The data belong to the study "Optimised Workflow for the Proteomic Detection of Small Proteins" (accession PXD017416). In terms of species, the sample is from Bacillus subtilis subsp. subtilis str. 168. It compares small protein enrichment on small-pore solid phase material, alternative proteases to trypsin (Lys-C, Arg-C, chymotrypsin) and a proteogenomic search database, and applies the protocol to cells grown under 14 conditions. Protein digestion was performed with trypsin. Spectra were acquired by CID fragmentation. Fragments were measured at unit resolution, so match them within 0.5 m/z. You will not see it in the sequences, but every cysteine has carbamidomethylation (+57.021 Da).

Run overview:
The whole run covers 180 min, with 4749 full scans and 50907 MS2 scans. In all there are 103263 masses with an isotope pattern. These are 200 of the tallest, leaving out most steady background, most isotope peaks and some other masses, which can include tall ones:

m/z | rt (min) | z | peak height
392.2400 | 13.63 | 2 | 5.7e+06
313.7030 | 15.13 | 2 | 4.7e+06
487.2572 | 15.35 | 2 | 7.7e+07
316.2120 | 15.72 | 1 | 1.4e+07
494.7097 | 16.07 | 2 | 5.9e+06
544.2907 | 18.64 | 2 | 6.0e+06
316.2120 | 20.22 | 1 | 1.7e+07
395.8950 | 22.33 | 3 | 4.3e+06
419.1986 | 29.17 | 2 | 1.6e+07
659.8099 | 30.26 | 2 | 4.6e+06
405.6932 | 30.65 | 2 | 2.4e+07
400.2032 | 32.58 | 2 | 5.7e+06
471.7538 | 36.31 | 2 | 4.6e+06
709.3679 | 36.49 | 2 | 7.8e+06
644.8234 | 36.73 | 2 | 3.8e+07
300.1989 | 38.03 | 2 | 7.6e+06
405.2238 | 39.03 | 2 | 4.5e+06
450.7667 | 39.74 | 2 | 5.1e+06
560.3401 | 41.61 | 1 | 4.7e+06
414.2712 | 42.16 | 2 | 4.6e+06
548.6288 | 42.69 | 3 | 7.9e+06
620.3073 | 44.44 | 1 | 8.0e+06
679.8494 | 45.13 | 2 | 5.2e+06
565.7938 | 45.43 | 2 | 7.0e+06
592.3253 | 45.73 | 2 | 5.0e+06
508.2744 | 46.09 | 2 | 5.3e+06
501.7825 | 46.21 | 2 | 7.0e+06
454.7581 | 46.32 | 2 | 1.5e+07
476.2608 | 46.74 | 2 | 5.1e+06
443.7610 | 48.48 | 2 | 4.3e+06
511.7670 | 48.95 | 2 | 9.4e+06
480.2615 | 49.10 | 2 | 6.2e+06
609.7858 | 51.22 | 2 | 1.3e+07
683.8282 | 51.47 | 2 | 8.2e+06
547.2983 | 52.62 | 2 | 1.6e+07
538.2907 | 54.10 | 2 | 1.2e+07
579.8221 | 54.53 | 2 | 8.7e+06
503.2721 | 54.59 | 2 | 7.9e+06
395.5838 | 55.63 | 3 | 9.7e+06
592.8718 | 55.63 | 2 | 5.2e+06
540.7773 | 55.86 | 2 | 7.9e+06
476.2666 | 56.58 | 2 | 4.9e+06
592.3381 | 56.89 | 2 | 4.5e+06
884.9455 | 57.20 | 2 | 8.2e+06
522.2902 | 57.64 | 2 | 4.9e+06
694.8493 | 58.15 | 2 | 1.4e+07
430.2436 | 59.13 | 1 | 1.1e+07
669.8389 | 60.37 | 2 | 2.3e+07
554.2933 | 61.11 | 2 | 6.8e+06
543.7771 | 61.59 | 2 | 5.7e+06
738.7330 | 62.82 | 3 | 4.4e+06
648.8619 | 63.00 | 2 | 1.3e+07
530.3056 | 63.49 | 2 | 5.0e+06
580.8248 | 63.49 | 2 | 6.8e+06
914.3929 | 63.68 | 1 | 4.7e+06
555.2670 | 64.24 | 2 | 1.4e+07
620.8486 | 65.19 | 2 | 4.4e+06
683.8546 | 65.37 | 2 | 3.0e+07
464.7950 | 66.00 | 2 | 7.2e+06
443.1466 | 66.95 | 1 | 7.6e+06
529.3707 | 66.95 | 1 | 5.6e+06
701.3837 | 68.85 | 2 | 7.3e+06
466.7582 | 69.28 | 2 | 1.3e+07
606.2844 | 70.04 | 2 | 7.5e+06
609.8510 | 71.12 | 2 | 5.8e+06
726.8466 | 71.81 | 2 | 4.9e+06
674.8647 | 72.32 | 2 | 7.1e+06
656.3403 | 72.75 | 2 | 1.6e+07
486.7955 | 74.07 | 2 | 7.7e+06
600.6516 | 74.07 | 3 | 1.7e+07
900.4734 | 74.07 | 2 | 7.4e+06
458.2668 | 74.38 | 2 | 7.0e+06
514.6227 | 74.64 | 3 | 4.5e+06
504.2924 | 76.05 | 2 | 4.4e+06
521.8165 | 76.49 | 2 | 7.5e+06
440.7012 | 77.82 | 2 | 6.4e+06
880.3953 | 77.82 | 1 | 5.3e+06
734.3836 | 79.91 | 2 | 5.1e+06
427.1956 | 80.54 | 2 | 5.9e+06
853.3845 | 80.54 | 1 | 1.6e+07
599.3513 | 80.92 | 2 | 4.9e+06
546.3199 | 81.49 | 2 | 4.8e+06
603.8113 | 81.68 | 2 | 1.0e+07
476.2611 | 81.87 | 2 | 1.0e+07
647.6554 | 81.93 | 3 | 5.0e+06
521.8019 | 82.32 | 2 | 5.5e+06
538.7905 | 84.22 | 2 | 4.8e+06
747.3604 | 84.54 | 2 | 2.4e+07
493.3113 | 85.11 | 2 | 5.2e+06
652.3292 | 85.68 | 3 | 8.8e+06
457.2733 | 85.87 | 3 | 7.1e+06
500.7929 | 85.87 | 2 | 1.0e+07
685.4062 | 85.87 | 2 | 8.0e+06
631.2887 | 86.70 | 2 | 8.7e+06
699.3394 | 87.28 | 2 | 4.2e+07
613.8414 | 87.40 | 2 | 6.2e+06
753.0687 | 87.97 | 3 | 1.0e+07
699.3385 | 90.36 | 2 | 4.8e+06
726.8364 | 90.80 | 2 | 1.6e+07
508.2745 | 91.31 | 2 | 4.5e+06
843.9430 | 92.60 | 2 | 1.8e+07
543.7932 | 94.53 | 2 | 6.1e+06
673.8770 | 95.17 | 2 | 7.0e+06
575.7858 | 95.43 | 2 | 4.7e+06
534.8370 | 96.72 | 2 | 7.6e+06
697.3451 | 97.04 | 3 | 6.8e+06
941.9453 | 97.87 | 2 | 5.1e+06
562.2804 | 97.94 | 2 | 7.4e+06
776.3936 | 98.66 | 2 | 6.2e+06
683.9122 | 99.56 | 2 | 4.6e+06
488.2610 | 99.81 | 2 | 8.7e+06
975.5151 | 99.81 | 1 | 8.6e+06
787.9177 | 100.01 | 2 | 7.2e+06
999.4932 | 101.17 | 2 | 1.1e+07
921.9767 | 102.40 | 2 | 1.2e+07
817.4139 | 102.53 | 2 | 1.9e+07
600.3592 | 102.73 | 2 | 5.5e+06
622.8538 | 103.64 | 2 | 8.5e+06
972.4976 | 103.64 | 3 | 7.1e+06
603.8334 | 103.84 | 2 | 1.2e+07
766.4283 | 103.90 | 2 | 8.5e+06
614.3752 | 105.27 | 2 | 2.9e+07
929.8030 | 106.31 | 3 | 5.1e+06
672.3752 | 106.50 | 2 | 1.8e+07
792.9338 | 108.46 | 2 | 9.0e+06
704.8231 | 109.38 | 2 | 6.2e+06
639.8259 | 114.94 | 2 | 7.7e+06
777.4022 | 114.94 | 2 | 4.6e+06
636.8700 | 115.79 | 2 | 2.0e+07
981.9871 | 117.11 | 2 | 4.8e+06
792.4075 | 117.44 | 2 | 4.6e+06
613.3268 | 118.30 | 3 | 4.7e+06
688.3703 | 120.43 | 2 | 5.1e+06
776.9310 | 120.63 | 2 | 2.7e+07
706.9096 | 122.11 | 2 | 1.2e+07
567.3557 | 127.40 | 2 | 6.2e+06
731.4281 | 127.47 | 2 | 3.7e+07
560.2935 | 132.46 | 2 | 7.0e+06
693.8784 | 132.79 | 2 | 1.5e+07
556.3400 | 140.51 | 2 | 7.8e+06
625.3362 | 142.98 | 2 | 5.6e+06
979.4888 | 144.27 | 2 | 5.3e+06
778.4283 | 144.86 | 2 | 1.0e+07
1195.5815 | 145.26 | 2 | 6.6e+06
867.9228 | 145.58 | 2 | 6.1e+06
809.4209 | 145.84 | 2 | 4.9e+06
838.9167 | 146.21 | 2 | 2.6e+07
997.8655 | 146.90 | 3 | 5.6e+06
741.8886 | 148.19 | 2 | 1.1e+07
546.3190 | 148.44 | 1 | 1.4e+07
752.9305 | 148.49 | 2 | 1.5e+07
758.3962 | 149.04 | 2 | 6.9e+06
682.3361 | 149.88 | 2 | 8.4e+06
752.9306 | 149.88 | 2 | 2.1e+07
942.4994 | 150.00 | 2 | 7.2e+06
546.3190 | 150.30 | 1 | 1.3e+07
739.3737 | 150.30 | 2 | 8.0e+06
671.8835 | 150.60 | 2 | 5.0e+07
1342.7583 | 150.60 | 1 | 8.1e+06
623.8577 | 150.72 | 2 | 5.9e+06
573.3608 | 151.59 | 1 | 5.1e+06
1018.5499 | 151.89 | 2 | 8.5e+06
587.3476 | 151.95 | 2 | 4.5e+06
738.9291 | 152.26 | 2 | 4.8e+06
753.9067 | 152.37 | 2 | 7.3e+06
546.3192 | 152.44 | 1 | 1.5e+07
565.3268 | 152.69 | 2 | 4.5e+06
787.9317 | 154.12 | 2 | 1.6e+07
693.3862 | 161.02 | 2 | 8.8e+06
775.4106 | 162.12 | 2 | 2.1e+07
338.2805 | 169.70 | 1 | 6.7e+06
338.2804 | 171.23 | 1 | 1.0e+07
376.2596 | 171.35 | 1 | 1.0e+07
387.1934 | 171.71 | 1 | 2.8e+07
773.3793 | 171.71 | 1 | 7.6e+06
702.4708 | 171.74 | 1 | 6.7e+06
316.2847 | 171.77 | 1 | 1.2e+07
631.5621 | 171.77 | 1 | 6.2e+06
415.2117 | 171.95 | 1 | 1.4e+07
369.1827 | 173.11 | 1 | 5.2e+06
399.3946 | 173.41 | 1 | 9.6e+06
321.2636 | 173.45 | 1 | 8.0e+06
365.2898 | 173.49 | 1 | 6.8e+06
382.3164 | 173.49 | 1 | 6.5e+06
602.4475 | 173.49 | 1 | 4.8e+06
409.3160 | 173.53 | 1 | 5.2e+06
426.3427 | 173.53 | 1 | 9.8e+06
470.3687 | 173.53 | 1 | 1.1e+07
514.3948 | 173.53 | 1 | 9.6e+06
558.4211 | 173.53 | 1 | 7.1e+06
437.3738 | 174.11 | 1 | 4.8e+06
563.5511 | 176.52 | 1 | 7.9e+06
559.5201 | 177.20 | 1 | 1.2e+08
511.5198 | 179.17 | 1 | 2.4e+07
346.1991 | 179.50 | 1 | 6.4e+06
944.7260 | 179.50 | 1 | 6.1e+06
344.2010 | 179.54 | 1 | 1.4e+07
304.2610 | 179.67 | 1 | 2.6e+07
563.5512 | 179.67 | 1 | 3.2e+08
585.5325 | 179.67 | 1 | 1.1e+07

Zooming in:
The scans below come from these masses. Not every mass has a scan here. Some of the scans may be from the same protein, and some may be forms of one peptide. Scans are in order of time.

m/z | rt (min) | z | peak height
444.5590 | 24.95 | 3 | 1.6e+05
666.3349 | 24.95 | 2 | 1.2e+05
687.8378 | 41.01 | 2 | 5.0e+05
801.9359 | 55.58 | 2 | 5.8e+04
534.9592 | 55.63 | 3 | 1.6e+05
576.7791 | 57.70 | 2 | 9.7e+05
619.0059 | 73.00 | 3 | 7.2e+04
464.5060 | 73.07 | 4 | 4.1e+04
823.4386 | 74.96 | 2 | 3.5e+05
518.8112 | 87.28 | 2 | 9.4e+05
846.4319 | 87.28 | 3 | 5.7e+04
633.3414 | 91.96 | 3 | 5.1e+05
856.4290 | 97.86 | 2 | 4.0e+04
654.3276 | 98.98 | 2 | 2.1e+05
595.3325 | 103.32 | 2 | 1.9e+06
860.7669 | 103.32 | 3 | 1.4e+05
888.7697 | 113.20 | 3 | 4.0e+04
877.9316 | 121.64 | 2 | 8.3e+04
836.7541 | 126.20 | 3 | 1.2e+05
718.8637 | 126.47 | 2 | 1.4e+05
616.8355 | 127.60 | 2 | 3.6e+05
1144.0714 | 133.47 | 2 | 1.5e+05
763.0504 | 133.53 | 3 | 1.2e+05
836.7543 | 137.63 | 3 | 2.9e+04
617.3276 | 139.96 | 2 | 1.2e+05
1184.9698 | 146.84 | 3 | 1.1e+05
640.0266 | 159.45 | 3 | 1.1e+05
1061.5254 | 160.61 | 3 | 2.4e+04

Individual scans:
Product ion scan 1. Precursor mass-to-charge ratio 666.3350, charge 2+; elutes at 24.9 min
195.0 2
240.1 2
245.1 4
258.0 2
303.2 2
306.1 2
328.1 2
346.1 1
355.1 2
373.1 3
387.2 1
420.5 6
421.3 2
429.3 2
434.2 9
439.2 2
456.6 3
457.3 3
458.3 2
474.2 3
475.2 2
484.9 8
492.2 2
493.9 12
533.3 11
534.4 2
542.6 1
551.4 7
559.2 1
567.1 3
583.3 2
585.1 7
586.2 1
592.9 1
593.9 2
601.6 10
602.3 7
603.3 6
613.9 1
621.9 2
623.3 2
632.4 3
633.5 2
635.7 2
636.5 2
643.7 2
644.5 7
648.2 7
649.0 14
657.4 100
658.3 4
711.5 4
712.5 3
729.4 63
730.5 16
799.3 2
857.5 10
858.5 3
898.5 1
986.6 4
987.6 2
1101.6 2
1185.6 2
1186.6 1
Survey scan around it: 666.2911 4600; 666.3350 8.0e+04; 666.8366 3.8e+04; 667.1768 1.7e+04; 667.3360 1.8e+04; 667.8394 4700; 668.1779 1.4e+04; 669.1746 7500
Possible peptides:
1. ETDEQPVVMRK (secure, 99%)
Source protein: Glutamine--fructose-6-phosphate aminotransferase [isomerizing] (glmS, P0CI73)
Peak labels:
303.2,y(2)
434.2,y(3)
533.3,y(4)
632.4,y(5)
729.4,y(6)
857.5,y(7)
986.6,y(8)
493.9,y(8)++
1101.6,y(9)
551.4,y(9)++
601.6,y(10)++
711.5,y(6)-H2O
328.1,b(3)-H2O
457.3,b(4)-H2O
657.4,parent-H2O++
534.4,y(4) 13C
730.5,y(6) 13C
858.5,y(7) 13C
987.6,y(8) 13C

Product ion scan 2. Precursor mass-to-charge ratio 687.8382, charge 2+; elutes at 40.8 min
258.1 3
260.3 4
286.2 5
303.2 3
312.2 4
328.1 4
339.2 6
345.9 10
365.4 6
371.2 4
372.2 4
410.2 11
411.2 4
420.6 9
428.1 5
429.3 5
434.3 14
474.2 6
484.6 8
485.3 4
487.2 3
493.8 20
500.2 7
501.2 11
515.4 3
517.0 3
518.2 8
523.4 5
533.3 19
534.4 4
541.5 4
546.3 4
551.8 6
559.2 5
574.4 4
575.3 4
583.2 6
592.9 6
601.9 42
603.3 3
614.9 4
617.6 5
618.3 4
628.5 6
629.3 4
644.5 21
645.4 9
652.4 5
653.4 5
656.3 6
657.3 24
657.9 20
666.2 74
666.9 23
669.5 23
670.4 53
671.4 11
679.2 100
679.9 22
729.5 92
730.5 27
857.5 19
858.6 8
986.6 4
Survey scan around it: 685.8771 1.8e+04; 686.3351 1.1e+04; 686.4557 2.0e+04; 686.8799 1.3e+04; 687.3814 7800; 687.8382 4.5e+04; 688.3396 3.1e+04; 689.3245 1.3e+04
Against scan 1, the neutral mass is about 43.01 Da heavier. The peaks in common include scan 1's y(2), y(3), y(4), y(6), y(7), y(8), y(8)++ and y(10)++.
Possible peptides:
1. [Carbamyl]-ETDEQPVVMRK (favoured, 80%)
2. something else (outside chance, 20%)
Source protein: Glutamine--fructose-6-phosphate aminotransferase [isomerizing] (glmS, P0CI73), if the peptide is right
Peak labels:
303.2,y(2)
434.3,y(3)
533.3,y(4)
729.5,y(6)
857.5,y(7)
986.6,y(8)
493.8,y(8)++
601.9,y(10)++
518.2,b(4)
286.2,y(2)-NH3
371.2,b(3)-H2O
500.2,b(4)-H2O
679.2,parent-H2O++
534.4,y(4) 13C
730.5,y(6) 13C
858.6,y(7) 13C

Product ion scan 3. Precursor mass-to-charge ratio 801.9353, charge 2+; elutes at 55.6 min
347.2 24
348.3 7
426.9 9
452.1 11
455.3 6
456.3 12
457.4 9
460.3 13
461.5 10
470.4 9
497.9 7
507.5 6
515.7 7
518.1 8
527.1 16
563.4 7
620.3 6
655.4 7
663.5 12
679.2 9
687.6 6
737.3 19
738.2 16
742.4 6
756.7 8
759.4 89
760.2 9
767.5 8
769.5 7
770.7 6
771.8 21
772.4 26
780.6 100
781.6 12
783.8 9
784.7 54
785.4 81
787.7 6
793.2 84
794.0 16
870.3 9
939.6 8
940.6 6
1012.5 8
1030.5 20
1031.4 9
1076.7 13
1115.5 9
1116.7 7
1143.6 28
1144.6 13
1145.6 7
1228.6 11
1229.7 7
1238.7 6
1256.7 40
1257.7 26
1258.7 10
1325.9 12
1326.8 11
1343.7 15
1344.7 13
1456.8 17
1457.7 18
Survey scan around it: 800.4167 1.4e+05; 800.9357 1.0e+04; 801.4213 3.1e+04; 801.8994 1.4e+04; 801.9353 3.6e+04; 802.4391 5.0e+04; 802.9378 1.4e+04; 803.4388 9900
Possible peptides:
1. EVAARGANTCIISLK (secure, 99%)
Source protein: Glutamine--fructose-6-phosphate aminotransferase [isomerizing] (glmS, P0CI73)
Peak labels:
347.2,y(3)
460.3,y(4)
1076.7,y(10)
655.4,b(7)
769.5,b(8)
870.3,b(9)
1030.5,b(10)
1143.6,b(11)
1256.7,b(12)
1343.7,b(13)
1456.8,b(14)
1012.5,b(10)-H2O
1238.7,b(12)-H2O
793.2,parent-H2O++
1031.4,b(10) 13C
1144.6,b(11) 13C
1257.7,b(12) 13C
1344.7,b(13) 13C
1457.7,b(14) 13C

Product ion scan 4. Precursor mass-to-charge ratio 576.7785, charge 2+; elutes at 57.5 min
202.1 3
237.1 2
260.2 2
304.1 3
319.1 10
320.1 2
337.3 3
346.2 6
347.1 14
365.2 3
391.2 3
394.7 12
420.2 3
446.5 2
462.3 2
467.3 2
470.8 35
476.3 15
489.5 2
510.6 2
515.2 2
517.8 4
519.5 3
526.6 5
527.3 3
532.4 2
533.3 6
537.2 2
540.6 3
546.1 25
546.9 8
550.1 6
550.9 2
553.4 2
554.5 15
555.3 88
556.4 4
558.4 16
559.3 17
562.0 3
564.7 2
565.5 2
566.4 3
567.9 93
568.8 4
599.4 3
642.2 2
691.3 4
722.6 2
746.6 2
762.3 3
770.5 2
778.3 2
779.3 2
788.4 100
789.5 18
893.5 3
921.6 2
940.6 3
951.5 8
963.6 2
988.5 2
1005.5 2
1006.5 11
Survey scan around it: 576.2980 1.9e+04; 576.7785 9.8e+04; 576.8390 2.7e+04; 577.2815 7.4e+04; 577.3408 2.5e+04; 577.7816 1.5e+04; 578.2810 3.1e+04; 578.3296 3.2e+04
Possible peptides:
1. [Carbamyl]-GTYPHYMLK (probable, 85%)
2. something else (outside chance, 15%)
Source protein: Glutamine--fructose-6-phosphate aminotransferase [isomerizing] (glmS, P0CI73)
Peak labels:
260.2,y(2)
391.2,y(3)
554.5,y(4)
691.3,y(5)
346.2,y(5)++
788.4,y(6)
394.7,y(6)++
951.5,y(7)
476.3,y(7)++
202.1,b(2)
365.2,b(3)
599.4,b(5)
762.3,b(6)
893.5,b(7)
1006.5,b(8)
537.2,y(4)-NH3
347.1,b(3)-H2O
988.5,b(8)-H2O
567.9,parent-H2O++
789.5,y(6) 13C

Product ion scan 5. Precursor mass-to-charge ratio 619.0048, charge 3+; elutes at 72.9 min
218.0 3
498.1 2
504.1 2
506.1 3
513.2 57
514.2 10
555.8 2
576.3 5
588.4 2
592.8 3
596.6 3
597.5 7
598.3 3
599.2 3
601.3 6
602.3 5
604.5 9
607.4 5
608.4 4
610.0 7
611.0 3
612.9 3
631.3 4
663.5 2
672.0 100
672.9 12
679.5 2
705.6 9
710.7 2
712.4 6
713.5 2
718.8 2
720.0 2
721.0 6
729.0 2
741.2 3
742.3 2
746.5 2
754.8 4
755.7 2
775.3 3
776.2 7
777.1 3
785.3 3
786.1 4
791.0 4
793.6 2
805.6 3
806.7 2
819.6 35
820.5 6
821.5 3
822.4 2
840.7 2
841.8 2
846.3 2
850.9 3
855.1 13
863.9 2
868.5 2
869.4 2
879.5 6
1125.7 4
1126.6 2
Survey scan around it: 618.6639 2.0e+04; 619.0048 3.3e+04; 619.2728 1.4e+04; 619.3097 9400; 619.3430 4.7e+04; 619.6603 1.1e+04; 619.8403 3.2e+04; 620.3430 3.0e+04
Possible peptides:
1. GRIADLREVVDANVEAK (secure, 99%)
Source protein: Glutamine--fructose-6-phosphate aminotransferase [isomerizing] (glmS, P0CI73)
Peak labels:
218.0,y(2)
631.3,y(6)
672.0,y(12)++
513.2,b(5)
612.9,b(11)++
705.6,b(13)++
819.6,b(15)++
855.1,b(16)++
514.2,b(5) 13C

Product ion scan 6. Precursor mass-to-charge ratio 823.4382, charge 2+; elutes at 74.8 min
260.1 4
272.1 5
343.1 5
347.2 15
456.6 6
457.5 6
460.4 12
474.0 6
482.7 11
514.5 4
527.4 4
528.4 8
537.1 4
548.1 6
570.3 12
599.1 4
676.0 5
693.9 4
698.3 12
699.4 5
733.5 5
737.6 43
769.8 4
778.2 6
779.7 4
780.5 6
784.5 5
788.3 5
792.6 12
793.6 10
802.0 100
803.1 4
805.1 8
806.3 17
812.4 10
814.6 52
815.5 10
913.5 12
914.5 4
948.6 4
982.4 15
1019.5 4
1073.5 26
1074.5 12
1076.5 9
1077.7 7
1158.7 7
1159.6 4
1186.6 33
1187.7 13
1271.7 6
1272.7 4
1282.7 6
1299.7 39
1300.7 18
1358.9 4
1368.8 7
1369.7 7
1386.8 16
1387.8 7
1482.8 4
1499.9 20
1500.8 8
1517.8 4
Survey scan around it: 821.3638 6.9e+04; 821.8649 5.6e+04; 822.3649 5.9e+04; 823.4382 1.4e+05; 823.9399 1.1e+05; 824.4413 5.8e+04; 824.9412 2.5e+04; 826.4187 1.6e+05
Compared with scan 3, this peptide measures about 43.01 Da heavier. Recurring here: scan 3's y(3), y(4) and y(10). Shifted by that mass: scan 3's b(7) to 698.3, b(8) to 812.4, b(9) to 913.5, b(10) to 1073.5, b(11) to 1186.6.
Possible peptides:
1. [Carbamyl]-EVAARGANTCIISLK (probable, 90%)
Source protein: Glutamine--fructose-6-phosphate aminotransferase [isomerizing] (glmS, P0CI73)
Peak labels:
260.1,y(2)
347.2,y(3)
460.4,y(4)
733.5,y(6)
948.6,y(8)
1019.5,y(9)
1076.5,y(10)
737.6,y(14)++
272.1,b(2)
343.1,b(3)
570.3,b(5)
698.3,b(7)
812.4,b(8)
913.5,b(9)
1073.5,b(10)
1186.6,b(11)
1299.7,b(12)
1386.8,b(13)
693.9,b(13)++
1499.9,b(14)
1282.7,b(12)-NH3
1368.8,b(13)-H2O
1369.7,b(13)-NH3
1482.8,b(14)-NH3
784.5,a(8)
1271.7,a(12)
814.6,parent-H2O++
699.4,b(7) 13C
914.5,b(9) 13C
1074.5,b(10) 13C
1077.7,y(10) 13C
1187.7,b(11) 13C
1300.7,b(12) 13C
1387.8,b(13) 13C
1500.8,b(14) 13C

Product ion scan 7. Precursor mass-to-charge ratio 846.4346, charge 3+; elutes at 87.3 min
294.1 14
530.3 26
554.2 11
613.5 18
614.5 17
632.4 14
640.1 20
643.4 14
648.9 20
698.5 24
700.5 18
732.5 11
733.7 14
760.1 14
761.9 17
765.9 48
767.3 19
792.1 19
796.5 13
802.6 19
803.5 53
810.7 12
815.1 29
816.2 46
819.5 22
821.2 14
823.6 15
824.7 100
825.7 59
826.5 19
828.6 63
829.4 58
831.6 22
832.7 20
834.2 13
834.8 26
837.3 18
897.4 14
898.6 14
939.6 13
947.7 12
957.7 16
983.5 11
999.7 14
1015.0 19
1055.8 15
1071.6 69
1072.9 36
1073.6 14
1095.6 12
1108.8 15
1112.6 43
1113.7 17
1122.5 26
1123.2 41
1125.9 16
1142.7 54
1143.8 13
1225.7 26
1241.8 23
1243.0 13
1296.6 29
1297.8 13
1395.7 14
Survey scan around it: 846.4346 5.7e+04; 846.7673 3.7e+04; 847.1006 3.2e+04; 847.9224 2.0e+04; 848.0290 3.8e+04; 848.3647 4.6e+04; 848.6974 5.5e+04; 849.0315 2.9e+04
Possible peptides:
1. LEYRGYDSAGIAVANEQGIHVFK (secure, 99%)
Source protein: Glutamine--fructose-6-phosphate aminotransferase [isomerizing] (glmS, P0CI73)
Peak labels:
294.1,y(2)
530.3,y(4)
643.4,y(5)
700.5,y(6)
828.6,y(7)
957.7,y(8)
1071.6,y(9)
1142.7,y(10)
1241.8,y(11)
821.2,y(16)++
765.9,y(21)+++
897.4,b(7)
1112.6,b(10)
1225.7,b(11)
613.5,b(11)++
1296.6,b(12)
648.9,b(12)++
1395.7,b(13)
698.5,b(13)++
1072.9,b(20)++
1122.5,b(21)++
1095.6,b(10)-NH3
640.1,b(12)-H2O++
1113.7,b(10) 13C
1143.8,y(10) 13C
1243.0,y(11) 13C
1297.8,b(12) 13C

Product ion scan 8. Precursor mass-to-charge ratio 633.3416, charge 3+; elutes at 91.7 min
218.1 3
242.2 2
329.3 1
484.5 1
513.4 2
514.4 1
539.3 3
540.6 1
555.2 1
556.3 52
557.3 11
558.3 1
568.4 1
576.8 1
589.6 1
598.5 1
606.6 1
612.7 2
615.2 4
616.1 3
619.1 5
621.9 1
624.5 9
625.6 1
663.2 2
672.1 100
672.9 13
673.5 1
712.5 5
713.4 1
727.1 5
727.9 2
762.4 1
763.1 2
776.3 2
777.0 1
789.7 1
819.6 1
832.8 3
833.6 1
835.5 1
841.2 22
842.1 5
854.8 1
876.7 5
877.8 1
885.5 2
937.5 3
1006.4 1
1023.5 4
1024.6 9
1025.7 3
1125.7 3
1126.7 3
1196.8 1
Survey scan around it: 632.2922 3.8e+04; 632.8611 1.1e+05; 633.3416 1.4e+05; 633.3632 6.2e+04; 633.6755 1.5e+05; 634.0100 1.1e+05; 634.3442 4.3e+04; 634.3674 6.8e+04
Possible peptides:
1. [Carbamyl]-GRIADLREVVDANVEAK (outside chance, 35%)
2. something else (favoured, 65%)
Source protein: Glutamine--fructose-6-phosphate aminotransferase [isomerizing] (glmS, P0CI73), if the peptide is right
Peak labels:
218.1,y(2)
615.2,y(11)++
672.1,y(12)++
556.3,b(5)
727.1,b(13)++
841.2,b(15)++
876.7,b(16)++
539.3,b(5)-NH3
937.5,b(8)-NH3
557.3,b(5) 13C

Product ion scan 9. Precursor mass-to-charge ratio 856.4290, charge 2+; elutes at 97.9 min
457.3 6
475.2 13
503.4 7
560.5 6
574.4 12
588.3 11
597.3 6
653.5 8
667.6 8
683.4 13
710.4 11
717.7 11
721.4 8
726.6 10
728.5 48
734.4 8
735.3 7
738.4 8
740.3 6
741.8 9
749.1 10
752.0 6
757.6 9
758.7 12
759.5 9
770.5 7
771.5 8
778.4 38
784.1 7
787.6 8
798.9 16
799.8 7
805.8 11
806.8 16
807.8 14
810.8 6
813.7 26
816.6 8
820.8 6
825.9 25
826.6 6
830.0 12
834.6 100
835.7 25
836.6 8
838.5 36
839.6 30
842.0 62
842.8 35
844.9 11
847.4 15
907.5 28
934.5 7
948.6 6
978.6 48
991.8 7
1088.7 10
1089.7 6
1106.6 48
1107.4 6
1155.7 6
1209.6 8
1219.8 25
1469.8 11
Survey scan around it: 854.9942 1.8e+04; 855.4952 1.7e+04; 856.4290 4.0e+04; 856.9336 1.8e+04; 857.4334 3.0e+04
Possible peptides:
1. EISYIQAEGFAGGELK (secure, 99%)
Source protein: Glutamine--fructose-6-phosphate aminotransferase [isomerizing] (glmS, P0CI73)
Peak labels:
503.4,y(5)
574.4,y(6)
721.4,y(7)
778.4,y(8)
907.5,y(9)
978.6,y(10)
1106.6,y(11)
1219.8,y(12)
1469.8,y(14)
734.4,b(6)
934.5,b(8)
1209.6,b(11)
1088.7,y(11)-H2O
726.6,y(14)-H2O++
475.2,b(4)-H2O
588.3,b(5)-H2O
787.6,b(7)-H2O
847.4,parent-H2O++
1107.4,y(11) 13C

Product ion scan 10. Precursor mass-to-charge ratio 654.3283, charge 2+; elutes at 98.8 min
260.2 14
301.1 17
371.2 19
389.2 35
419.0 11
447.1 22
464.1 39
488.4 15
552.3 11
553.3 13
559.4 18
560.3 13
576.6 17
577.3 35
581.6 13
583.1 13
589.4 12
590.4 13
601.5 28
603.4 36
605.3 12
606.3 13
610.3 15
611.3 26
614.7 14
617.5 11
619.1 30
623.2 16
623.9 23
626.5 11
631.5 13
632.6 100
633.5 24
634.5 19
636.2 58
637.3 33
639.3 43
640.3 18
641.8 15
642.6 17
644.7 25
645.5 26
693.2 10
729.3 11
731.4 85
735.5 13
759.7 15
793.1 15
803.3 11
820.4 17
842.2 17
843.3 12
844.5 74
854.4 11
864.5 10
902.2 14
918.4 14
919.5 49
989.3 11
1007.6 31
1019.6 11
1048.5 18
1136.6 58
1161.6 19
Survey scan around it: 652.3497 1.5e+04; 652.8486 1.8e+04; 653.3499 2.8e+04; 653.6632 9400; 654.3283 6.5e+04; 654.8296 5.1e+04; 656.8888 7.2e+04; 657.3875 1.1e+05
Possible peptides:
1. [Carbamyl]-QEYLQDVELK (probable, 90%)
Source protein: Glutamine--fructose-6-phosphate aminotransferase [isomerizing] (glmS, P0CI73)
Peak labels:
260.2,y(2)
389.2,y(3)
488.4,y(4)
603.4,y(5)
731.4,y(6)
844.5,y(7)
1007.6,y(8)
1136.6,y(9)
301.1,b(2)
464.1,b(3)
577.3,b(4)
820.4,b(6)
919.5,b(7)
1048.5,b(8)
1161.6,b(9)
447.1,b(3)-NH3
803.3,b(6)-NH3
645.5,parent-H2O++

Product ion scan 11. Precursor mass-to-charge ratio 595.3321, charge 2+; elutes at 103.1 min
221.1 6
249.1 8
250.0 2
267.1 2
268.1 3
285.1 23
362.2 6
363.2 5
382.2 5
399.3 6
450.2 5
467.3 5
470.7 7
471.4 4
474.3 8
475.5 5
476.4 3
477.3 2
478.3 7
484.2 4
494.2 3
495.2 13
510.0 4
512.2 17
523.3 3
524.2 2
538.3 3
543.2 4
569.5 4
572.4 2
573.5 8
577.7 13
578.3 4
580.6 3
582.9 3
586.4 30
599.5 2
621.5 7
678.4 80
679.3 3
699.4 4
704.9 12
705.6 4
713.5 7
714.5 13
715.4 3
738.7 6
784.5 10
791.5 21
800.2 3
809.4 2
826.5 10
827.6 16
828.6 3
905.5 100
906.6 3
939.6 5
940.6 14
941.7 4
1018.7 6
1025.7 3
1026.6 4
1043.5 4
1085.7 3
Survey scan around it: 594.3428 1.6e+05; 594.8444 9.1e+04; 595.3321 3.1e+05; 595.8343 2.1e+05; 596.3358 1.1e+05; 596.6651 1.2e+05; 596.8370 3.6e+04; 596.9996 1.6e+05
Possible peptides:
1. NGINIGFDLVK (secure, 99%)
Source protein: Glutamine--fructose-6-phosphate aminotransferase [isomerizing] (glmS, P0CI73)
Peak labels:
474.3,y(4)
678.4,y(6)
791.5,y(7)
905.5,y(8)
1018.7,y(9)
538.3,y(10)++
285.1,b(3)
399.3,b(4)
512.2,b(5)
1043.5,b(10)
267.1,b(3)-H2O
268.1,b(3)-NH3
382.2,b(4)-NH3
494.2,b(5)-H2O
495.2,b(5)-NH3
699.4,b(7)-NH3
1026.6,b(10)-NH3
586.4,parent-H2O++
679.3,y(6) 13C
906.6,y(8) 13C

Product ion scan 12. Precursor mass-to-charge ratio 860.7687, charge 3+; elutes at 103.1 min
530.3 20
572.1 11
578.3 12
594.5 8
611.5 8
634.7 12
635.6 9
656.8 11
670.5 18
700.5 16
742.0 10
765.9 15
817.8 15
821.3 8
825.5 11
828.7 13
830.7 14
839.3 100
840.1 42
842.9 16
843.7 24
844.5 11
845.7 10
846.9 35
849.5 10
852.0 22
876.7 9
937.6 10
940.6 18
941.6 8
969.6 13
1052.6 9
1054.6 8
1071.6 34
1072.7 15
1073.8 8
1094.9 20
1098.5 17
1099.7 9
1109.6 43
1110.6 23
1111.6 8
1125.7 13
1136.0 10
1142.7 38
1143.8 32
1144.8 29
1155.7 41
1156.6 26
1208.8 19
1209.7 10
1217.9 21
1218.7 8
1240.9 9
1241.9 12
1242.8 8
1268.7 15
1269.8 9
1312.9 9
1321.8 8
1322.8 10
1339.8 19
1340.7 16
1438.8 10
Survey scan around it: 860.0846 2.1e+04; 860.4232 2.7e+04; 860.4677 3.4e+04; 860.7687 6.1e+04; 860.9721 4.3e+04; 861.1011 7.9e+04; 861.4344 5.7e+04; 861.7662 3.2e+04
Compared with scan 7, this peptide measures about 43.00 Da heavier. The peaks in common include that scan's y(4), y(6), y(7), y(9), y(10), y(11) and y(16)++. Shifted by that mass, divided by the ion's charge: scan 7's b(10) to 1155.7, b(11) to 1268.7, b(12) to 1339.8, b(12)++ to 670.5, b(13) to 1438.8.
Possible peptides:
1. [Carbamyl]-LEYRGYDSAGIAVANEQGIHVFK (favoured, 65%)
2. something else (outside chance, 35%)
Source protein: Glutamine--fructose-6-phosphate aminotransferase [isomerizing] (glmS, P0CI73), if the peptide is right
Peak labels:
530.3,y(4)
700.5,y(6)
828.7,y(7)
1071.6,y(9)
1142.7,y(10)
572.1,y(10)++
1241.9,y(11)
1312.9,y(12)
656.8,y(12)++
742.0,y(14)++
821.3,y(16)++
825.5,b(6)
1098.5,b(9)
1155.7,b(10)
1268.7,b(11)
1339.8,b(12)
670.5,b(12)++
1438.8,b(13)
969.6,b(18)++
1094.9,b(20)++
1217.9,b(22)++
1054.6,y(9)-NH3
1208.8,b(22)-H2O++
940.6,b(7) or y(8)-NH3
1072.7,y(9) 13C
1143.8,y(10) 13C
1156.6,b(10) 13C
1242.8,y(11) 13C
1269.8,b(11) 13C
1340.7,b(12) 13C

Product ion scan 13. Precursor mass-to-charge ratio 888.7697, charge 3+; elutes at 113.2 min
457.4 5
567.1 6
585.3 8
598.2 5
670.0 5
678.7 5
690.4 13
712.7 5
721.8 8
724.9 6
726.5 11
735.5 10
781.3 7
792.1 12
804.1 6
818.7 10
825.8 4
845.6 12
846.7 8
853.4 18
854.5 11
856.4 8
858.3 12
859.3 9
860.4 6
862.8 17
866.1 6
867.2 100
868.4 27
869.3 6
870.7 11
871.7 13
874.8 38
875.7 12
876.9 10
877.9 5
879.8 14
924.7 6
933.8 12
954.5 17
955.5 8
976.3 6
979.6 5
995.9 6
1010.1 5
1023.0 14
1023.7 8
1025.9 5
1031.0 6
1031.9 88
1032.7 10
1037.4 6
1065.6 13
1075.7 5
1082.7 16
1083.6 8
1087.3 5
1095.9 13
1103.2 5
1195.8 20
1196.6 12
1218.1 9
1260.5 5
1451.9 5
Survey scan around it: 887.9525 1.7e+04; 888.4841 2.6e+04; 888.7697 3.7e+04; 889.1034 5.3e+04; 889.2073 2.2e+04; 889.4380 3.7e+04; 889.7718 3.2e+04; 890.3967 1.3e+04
Possible peptides:
1. ETDEQPVVMRK[Carbamyl]IIQTYQDENGK (probable, 85%)
2. something else (outside chance, 15%)
Source protein: Glutamine--fructose-6-phosphate aminotransferase [isomerizing] (glmS, P0CI73)
Peak labels:
690.4,y(6)
853.4,y(7)
954.5,y(8)
1082.7,y(9)
1195.8,y(10)
818.7,y(13)++
933.8,y(15)++
1031.9,y(17)++
1095.9,y(18)++
1218.1,y(20)++
735.5,b(12)++
792.1,b(13)++
856.4,b(14)++
1065.6,y(9)-NH3
457.4,b(4)-H2O
585.3,b(5)-H2O
670.0,b(11)-H2O++
726.5,b(12)-H2O++
854.5,y(7) 13C
955.5,y(8) 13C
1083.6,y(9) 13C
1196.6,y(10) 13C

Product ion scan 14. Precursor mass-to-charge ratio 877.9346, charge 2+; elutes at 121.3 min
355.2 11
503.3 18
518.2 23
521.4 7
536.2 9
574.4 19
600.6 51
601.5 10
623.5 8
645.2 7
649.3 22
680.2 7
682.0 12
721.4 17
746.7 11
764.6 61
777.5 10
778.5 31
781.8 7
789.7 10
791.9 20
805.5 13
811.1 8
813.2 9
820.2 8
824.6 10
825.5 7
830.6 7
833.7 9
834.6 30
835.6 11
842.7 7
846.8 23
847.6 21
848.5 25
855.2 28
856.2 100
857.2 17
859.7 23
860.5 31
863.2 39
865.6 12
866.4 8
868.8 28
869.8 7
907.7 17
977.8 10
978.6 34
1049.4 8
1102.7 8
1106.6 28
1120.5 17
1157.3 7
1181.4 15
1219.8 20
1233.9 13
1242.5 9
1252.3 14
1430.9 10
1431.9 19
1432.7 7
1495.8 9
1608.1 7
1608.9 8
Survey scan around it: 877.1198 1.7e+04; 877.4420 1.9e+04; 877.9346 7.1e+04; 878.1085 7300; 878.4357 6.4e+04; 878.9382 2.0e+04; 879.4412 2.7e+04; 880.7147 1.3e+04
Compared with scan 9, the neutral mass is about 43.01 Da heavier. Recurring here: scan 9's y(5), y(6), y(7), y(8), y(9), y(10), y(11) and y(12). Moved by the same mass: scan 9's b(6) to 777.5.
Possible peptides:
1. [Carbamyl]-EISYIQAEGFAGGELK (probable, 90%)
Source protein: Glutamine--fructose-6-phosphate aminotransferase [isomerizing] (glmS, P0CI73)
Peak labels:
503.3,y(5)
574.4,y(6)
721.4,y(7)
778.5,y(8)
907.7,y(9)
978.6,y(10)
1106.6,y(11)
1219.8,y(12)
791.9,y(15)++
536.2,b(4)
649.3,b(5)
777.5,b(6)
848.5,b(7)
1495.8,b(14)
1608.9,b(15)
355.2,b(3)-H2O
518.2,b(4)-H2O
830.6,b(7)-H2O
868.8,parent-H2O++

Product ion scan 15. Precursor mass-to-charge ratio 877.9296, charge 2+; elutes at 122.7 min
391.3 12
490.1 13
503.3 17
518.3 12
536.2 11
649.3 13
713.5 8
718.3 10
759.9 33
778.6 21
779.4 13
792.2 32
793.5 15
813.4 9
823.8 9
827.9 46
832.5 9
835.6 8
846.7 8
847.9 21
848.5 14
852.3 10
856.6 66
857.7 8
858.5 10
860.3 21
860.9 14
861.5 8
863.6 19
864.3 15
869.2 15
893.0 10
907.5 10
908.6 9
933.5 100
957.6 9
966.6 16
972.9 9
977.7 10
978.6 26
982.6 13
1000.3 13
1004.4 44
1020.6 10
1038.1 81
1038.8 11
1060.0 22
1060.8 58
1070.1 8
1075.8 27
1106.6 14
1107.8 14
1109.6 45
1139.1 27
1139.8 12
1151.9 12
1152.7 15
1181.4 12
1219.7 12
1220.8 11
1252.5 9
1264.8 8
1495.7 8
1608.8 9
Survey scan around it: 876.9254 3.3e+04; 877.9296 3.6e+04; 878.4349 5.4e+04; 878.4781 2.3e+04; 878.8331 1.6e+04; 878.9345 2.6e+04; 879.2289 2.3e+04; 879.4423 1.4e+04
The same precursor as scan 14. Shared peaks include scan 14's b(15), y(5), y(8), y(9), y(10), y(11), y(12) and y(15)++.
Possible peptides:
1. [Carbamyl]-EISYIQAEGFAGGELK (favoured, 80%)
2. something else (outside chance, 20%)
Source protein: Glutamine--fructose-6-phosphate aminotransferase [isomerizing] (glmS, P0CI73), if the peptide is right
Peak labels:
503.3,y(5)
778.6,y(8)
907.5,y(9)
978.6,y(10)
490.1,y(10)++
1106.6,y(11)
1219.7,y(12)
792.2,y(15)++
536.2,b(4)
649.3,b(5)
848.5,b(7)
977.7,b(8)
1252.5,b(11)
1495.7,b(14)
1608.8,b(15)
518.3,b(4)-H2O
869.2,parent-H2O++
779.4,y(8) 13C
1220.8,y(12) 13C

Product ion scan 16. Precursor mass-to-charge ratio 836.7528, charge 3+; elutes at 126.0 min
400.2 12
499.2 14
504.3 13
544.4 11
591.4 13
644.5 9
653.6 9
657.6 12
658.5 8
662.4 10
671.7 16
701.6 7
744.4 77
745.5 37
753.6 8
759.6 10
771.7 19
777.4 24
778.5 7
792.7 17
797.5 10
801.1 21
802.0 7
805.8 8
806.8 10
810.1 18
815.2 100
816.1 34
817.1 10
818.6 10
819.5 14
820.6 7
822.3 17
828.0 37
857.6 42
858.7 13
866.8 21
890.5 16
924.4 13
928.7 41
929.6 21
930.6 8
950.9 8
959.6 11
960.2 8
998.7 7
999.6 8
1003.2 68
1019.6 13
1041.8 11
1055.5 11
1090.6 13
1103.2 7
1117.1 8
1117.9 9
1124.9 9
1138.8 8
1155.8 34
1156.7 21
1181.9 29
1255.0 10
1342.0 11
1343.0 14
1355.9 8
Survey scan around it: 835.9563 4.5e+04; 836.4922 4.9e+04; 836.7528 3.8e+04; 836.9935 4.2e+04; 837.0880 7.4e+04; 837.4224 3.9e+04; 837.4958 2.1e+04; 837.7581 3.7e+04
Possible peptides:
1. NLDGDVITRASYIAELDASDIEK (secure, 99%)
Source protein: Glutamine--fructose-6-phosphate aminotransferase [isomerizing] (glmS, P0CI73)
Peak labels:
504.3,y(4)
591.4,y(5)
662.4,y(6)
777.4,y(7)
890.5,y(8)
1019.6,y(9)
1090.6,y(10)
400.2,b(4)
1055.5,b(10)
653.6,b(12)++
810.1,b(15)++
866.8,b(16)++
924.4,b(17)++
959.6,b(18)++
1003.2,b(19)++
1117.1,b(21)++
1181.9,b(22)++
801.1,b(15)-H2O++
857.6,b(16)-H2O++
644.5,y(6)-H2O or b(12)-H2O++
778.5,y(7) 13C

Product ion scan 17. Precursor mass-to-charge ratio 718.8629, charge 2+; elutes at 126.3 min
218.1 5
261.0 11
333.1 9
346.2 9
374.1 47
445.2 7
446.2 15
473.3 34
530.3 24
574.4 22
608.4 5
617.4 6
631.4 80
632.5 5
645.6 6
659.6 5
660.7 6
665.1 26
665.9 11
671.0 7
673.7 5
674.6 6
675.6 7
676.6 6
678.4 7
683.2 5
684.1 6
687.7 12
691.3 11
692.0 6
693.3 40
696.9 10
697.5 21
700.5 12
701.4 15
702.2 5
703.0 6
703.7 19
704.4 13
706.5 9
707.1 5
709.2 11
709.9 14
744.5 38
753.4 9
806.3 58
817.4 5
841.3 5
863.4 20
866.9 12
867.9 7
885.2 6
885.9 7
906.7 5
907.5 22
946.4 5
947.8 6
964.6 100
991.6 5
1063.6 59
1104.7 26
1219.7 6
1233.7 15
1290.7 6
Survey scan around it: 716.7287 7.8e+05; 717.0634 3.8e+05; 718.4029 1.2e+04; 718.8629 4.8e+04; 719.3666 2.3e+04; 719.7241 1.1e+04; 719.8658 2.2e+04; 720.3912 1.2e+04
Possible peptides:
1. [Carbamyl]-CGIVGYIGQLDAK (probable, 90%)
Source protein: Glutamine--fructose-6-phosphate aminotransferase [isomerizing] (glmS, P0CI73)
Peak labels:
218.1,y(2)
333.1,y(3)
446.2,y(4)
574.4,y(5)
631.4,y(6)
744.5,y(7)
907.5,y(8)
964.6,y(9)
1063.6,y(10)
1233.7,y(12)
617.4,y(12)++
261.0,b(2)
374.1,b(3)
473.3,b(4)
530.3,b(5)
693.3,b(6)
806.3,b(7)
863.4,b(8)
991.6,b(9)
1104.7,b(10)
1219.7,b(11)
1290.7,b(12)
608.4,y(12)-H2O++
346.2,a(3)
445.2,a(4)
709.9,parent-H2O++
632.5,y(6) 13C

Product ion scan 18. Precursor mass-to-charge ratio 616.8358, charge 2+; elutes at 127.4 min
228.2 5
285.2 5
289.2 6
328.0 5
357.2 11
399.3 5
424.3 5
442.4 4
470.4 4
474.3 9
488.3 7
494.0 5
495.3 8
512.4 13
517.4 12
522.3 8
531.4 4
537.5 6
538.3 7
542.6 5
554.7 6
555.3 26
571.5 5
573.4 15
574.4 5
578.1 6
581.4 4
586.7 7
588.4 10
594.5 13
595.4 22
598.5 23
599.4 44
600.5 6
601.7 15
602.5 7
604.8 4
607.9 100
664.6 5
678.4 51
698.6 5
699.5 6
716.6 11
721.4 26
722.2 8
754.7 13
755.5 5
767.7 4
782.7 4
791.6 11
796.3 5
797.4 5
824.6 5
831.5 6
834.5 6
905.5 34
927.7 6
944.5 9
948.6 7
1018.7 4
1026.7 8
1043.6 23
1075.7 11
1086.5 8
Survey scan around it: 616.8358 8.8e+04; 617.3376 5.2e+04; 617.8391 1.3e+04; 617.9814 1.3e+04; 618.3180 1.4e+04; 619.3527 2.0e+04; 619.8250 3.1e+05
Possible peptides: none found

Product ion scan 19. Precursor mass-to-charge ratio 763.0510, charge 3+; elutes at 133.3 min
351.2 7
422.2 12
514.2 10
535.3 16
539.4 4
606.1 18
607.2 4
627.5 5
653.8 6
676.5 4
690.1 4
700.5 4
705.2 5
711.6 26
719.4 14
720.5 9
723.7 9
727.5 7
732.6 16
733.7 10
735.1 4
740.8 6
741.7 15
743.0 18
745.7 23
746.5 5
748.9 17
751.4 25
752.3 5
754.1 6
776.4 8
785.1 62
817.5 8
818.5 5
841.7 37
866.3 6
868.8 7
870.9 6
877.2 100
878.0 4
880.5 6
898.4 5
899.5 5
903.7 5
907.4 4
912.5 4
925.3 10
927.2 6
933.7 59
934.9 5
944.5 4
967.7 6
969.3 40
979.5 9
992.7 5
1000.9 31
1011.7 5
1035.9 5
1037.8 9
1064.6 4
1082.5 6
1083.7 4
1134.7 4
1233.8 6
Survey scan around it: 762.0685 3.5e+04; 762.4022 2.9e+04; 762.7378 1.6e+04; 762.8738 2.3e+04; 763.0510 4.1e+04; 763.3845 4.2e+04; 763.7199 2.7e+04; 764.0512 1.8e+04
Possible peptides:
1. [Carbamyl]-GSYAIALFDNDNRETIFVAK (probable, 85%)
2. something else (outside chance, 15%)
Source protein: Glutamine--fructose-6-phosphate aminotransferase [isomerizing] (glmS, P0CI73)
Peak labels:
711.6,y(12)++
785.1,y(13)++
841.7,y(14)++
877.2,y(15)++
933.7,y(16)++
969.3,y(17)++
351.2,b(3)
422.2,b(4)
535.3,b(5)
719.4,b(7)
866.3,b(8)
740.8,b(13)++
912.5,b(16)++
606.1,b(11)++ or b(6)
776.4,y(13)-NH3++ or y(13)-H2O++

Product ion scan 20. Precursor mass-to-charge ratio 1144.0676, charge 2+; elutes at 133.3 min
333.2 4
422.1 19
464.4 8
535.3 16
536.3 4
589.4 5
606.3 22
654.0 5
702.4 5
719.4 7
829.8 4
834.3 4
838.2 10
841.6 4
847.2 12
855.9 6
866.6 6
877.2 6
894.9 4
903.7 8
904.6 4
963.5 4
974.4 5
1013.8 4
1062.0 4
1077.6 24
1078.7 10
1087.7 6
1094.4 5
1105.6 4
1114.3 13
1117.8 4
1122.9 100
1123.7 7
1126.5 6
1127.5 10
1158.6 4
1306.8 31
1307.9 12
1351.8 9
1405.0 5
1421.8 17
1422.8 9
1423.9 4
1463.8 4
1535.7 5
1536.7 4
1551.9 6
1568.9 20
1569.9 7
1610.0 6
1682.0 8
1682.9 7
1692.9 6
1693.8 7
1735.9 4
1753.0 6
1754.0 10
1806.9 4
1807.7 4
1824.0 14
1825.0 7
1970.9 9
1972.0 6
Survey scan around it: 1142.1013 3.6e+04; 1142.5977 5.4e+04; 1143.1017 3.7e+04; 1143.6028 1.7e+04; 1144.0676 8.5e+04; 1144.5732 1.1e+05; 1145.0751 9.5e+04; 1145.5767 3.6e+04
The same neutral mass as scan 19, at another charge and at about the same time. Shared peaks include that scan's b(4), b(5), b(7), b(8), y(14)++ and y(15)++.
Possible peptides:
1. [Carbamyl]-GSYAIALFDNDNRETIFVAK (probable, 85%)
2. something else (outside chance, 15%)
Source protein: Glutamine--fructose-6-phosphate aminotransferase [isomerizing] (glmS, P0CI73)
Peak labels:
464.4,y(4)
1306.8,y(11)
654.0,y(11)++
1421.8,y(12)
1568.9,y(13)
1682.0,y(14)
841.6,y(14)++
1753.0,y(15)
877.2,y(15)++
1094.4,y(19)++
422.1,b(4)
535.3,b(5)
606.3,b(6)
719.4,b(7)
866.6,b(8)
1824.0,b(16)
1970.9,b(17)
1551.9,y(13)-NH3
1735.9,y(15)-NH3
333.2,b(3)-H2O
1463.8,b(13)-NH3
1692.9,b(15)-H2O
847.2,b(15)-H2O++
1806.9,b(16)-NH3
1077.6,y(9) or b(10)-H2O
536.3,b(5) 13C
1307.9,y(11) 13C
1422.8,y(12) 13C
1569.9,y(13) 13C
1825.0,b(16) 13C
1972.0,b(17) 13C

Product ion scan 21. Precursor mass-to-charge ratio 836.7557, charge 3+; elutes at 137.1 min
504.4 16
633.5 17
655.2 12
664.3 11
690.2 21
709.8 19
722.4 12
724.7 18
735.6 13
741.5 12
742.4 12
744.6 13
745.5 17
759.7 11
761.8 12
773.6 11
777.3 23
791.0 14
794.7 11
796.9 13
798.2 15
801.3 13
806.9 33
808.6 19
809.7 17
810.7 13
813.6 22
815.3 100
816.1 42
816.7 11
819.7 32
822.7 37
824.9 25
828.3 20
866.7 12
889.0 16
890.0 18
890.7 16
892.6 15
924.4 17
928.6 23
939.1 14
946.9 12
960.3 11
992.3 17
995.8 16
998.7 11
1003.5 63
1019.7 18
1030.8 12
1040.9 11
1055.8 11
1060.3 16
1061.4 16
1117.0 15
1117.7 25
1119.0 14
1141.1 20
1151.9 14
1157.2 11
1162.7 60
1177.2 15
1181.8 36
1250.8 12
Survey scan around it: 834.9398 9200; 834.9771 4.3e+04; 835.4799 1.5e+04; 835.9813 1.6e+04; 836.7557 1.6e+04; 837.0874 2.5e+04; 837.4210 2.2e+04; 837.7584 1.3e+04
Same precursor as scan 16, but 11 min later. Recurring here: that scan's b(16)++, b(19)++, b(21)++, b(22)++ and y(7).
Possible peptides:
1. NLDGDVITRASYIAELDASDIEK (secure, 98%)
Source protein: Glutamine--fructose-6-phosphate aminotransferase [isomerizing] (glmS, P0CI73)
Peak labels:
777.3,y(7)
1141.1,y(21)++
828.3,b(8)
709.8,b(13)++
745.5,b(14)++
866.7,b(16)++
1003.5,b(19)++
1060.3,b(20)++
1117.0,b(21)++
1181.8,b(22)++

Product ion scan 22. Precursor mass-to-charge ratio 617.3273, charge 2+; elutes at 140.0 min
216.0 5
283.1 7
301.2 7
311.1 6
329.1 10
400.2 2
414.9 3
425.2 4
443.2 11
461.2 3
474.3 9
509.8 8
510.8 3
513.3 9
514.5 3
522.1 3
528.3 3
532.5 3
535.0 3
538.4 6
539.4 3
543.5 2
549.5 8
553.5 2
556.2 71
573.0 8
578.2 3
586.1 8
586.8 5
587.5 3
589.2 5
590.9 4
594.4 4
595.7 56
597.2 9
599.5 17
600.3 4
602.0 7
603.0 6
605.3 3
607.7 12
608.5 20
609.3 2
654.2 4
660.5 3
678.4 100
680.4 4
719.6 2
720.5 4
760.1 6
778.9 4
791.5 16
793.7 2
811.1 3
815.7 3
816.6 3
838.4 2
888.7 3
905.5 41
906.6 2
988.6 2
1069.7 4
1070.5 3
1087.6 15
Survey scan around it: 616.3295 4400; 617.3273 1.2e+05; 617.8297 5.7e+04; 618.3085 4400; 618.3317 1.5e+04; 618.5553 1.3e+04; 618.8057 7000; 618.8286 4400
Possible peptides:
1. [Carbamyl]-NGIDIGFDLVK (favoured, 80%)
2. something else (outside chance, 20%)
Source protein: Glutamine--fructose-6-phosphate aminotransferase [isomerizing] (glmS, P0CI73) (or a close relative), if the peptide is right
Peak labels:
474.3,y(4)
678.4,y(6)
791.5,y(7)
443.2,b(4)
556.2,b(5)
988.6,b(9)
1087.6,b(10)
311.1,b(3)-NH3
425.2,b(4)-H2O
528.3,a(5)
608.5,parent-H2O++

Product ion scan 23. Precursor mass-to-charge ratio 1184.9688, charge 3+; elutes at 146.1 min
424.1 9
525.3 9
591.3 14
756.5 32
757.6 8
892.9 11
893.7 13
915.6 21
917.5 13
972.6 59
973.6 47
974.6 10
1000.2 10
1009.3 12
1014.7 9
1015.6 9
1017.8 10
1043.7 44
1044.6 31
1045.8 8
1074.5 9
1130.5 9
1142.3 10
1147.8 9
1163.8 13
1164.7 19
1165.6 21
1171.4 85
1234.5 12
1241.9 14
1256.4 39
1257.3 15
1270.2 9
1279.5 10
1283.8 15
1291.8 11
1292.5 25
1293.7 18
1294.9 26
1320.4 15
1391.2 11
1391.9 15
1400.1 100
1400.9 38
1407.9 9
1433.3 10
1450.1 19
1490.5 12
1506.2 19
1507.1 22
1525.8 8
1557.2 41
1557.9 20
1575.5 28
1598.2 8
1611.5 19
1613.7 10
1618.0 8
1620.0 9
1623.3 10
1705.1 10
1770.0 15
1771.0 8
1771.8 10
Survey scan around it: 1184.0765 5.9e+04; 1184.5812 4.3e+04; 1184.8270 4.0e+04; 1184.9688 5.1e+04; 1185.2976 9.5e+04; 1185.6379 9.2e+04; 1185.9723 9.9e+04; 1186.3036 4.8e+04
Possible peptides:
1. [Carbamyl]-ALTITNVPGSTLSREADYTLLLHAGPEIAVASTK (outside chance, 30%)
2. something else (favoured, 70%)
Source protein: Glutamine--fructose-6-phosphate aminotransferase [isomerizing] (glmS, P0CI73), if the peptide is right
Peak labels:
915.6,y(9)
972.6,y(10)
1043.7,y(11)
1293.7,y(13)
892.9,y(17)++
1171.4,y(22)++
1506.2,y(29)++
756.5,b(7)
1770.0,b(17)
1017.8,b(19)++
1074.5,b(20)++
525.3,b(5)-H2O
1130.5,b(21)++ or b(33)-H2O+++
757.6,b(7) 13C
1044.6,y(11) 13C
1771.0,b(17) 13C

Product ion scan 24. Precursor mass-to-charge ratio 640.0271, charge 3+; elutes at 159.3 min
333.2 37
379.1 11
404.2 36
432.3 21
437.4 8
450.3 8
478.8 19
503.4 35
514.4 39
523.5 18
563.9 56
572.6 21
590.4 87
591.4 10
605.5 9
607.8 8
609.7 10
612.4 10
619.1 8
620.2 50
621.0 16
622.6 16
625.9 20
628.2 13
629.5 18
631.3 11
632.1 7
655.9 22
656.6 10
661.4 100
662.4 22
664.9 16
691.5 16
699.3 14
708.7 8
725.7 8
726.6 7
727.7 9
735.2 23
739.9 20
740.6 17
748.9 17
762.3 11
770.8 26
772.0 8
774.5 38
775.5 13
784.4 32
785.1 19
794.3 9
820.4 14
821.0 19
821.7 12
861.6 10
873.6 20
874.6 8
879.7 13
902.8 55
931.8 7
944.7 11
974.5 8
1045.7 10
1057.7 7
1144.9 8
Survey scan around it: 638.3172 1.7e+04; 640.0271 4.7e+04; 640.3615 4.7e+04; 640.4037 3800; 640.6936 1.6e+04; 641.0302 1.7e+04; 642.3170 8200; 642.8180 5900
Possible peptides:
1. [Carbamyl]-AYTAQIAVLAVLASVAADK (favoured, 80%)
2. something else (outside chance, 20%)
Source protein: Glutamine--fructose-6-phosphate aminotransferase [isomerizing] (glmS, P0CI73), if the peptide is right
Peak labels:
333.2,y(3)
404.2,y(4)
503.4,y(5)
590.4,y(6)
661.4,y(7)
774.5,y(8)
873.6,y(9)
437.4,y(9)++
944.7,y(10)
1057.7,y(11)
735.2,y(15)++
770.8,y(16)++
821.0,y(17)++
902.8,y(18)++
379.1,b(3)
450.3,b(4)
691.5,b(6)
861.6,b(8)
974.5,b(9)
1045.7,b(10)
523.5,b(10)++
1144.9,b(11)
629.5,b(12)++
664.9,b(13)++
708.7,b(14)++
432.3,b(4)-H2O
514.4,b(10)-H2O++
563.9,b(11)-H2O++
748.9,b(15)-H2O++
784.4,b(16)-H2O++
591.4,y(6) 13C
662.4,y(7) 13C
775.5,y(8) 13C
874.6,y(9) 13C

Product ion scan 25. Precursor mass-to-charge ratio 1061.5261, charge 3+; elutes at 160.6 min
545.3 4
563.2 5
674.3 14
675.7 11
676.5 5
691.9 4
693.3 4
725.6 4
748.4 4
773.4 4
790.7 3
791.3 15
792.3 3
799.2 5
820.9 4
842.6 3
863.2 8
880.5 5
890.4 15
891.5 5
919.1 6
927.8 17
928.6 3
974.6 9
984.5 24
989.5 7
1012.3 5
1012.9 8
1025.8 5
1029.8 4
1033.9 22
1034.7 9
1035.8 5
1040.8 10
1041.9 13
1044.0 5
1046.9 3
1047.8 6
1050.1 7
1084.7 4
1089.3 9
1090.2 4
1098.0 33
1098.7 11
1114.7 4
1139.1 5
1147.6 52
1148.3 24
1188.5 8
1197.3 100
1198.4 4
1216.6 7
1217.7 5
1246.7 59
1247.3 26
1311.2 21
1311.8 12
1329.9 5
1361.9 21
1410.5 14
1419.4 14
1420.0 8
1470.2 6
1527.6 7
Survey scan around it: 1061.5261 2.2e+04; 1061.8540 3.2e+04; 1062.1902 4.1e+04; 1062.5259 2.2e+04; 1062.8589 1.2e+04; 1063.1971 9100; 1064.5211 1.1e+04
Possible peptides:
1. [Carbamyl]-SDTDTEVVVQVIEQFVNGGLETEEAFRK (uncertain, 40%)
2. something else (uncertain, 60%)
Source protein: Glutamine--fructose-6-phosphate aminotransferase [isomerizing] (glmS, P0CI73), if the peptide is right
Peak labels:
880.5,y(7)
675.7,y(12)++
927.8,y(16)++
984.5,y(17)++
1033.9,y(18)++
1098.0,y(19)++
1147.6,y(20)++
1246.7,y(22)++
563.2,b(5)
791.3,b(7)
890.4,b(8)
989.5,b(9)
1216.6,b(11)
545.3,b(5)-H2O
674.3,b(6)-H2O
792.3,b(7) 13C
891.5,b(8) 13C
1217.7,b(11) 13C

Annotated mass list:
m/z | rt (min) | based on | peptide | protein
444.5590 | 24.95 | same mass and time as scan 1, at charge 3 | ETDEQPVVMRK | glmS
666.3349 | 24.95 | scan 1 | ETDEQPVVMRK | glmS
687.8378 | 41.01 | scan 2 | [Carbamyl]-ETDEQPVVMRK (uncertain) | glmS, if the peptide is right
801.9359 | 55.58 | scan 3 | EVAARGANTCIISLK | glmS
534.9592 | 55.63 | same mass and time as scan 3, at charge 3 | EVAARGANTCIISLK | glmS
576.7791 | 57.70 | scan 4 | [Carbamyl]-GTYPHYMLK | glmS
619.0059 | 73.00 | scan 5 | GRIADLREVVDANVEAK | glmS
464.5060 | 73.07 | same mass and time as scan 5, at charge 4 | GRIADLREVVDANVEAK | glmS
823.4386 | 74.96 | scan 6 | [Carbamyl]-EVAARGANTCIISLK | glmS
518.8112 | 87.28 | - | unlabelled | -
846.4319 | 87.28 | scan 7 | LEYRGYDSAGIAVANEQGIHVFK | glmS
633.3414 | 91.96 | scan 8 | [Carbamyl]-GRIADLREVVDANVEAK (only a guess) | glmS, if the peptide is right
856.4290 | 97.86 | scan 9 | EISYIQAEGFAGGELK | glmS
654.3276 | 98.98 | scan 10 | [Carbamyl]-QEYLQDVELK | glmS
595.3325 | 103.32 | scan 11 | NGINIGFDLVK | glmS
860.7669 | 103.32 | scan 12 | [Carbamyl]-LEYRGYDSAGIAVANEQGIHVFK (uncertain) | glmS, if the peptide is right
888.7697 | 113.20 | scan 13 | ETDEQPVVMRK[Carbamyl]IIQTYQDENGK | glmS
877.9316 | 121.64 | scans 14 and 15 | [Carbamyl]-EISYIQAEGFAGGELK | glmS
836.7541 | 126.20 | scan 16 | NLDGDVITRASYIAELDASDIEK | glmS
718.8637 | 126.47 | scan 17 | [Carbamyl]-CGIVGYIGQLDAK | glmS
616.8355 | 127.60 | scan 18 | unlabelled | -
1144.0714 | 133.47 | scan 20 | [Carbamyl]-GSYAIALFDNDNRETIFVAK | glmS
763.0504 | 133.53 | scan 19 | [Carbamyl]-GSYAIALFDNDNRETIFVAK | glmS
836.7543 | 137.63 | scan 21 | NLDGDVITRASYIAELDASDIEK | glmS
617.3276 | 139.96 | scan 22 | [Carbamyl]-NGIDIGFDLVK (uncertain) | glmS (or a close relative), if the peptide is right
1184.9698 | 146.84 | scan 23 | [Carbamyl]-ALTITNVPGSTLSREADYTLLLHAGPEIAVASTK (only a guess) | glmS, if the peptide is right
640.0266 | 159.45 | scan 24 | [Carbamyl]-AYTAQIAVLAVLASVAADK (uncertain) | glmS, if the peptide is right
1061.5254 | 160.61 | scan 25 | [Carbamyl]-SDTDTEVVVQVIEQFVNGGLETEEAFRK (only a guess) | glmS, if the peptide is right

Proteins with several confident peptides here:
- Scans 1, 3, 4, 5, 6, 7, 9, 10, 11, 13, 14, 16, 17, 19, 20 and 21: 12 peptides of Glutamine--fructose-6-phosphate aminotransferase [isomerizing] (glmS, P0CI73). These scans cover residues 2-14, 24-46, 49-65, 110-119, 154-173, 223-276, 420-430, 484-499 and 531-545 of its 600 residues. Scans 2, 8, 12, 15, 22, 23, 24 and 25 may belong here too.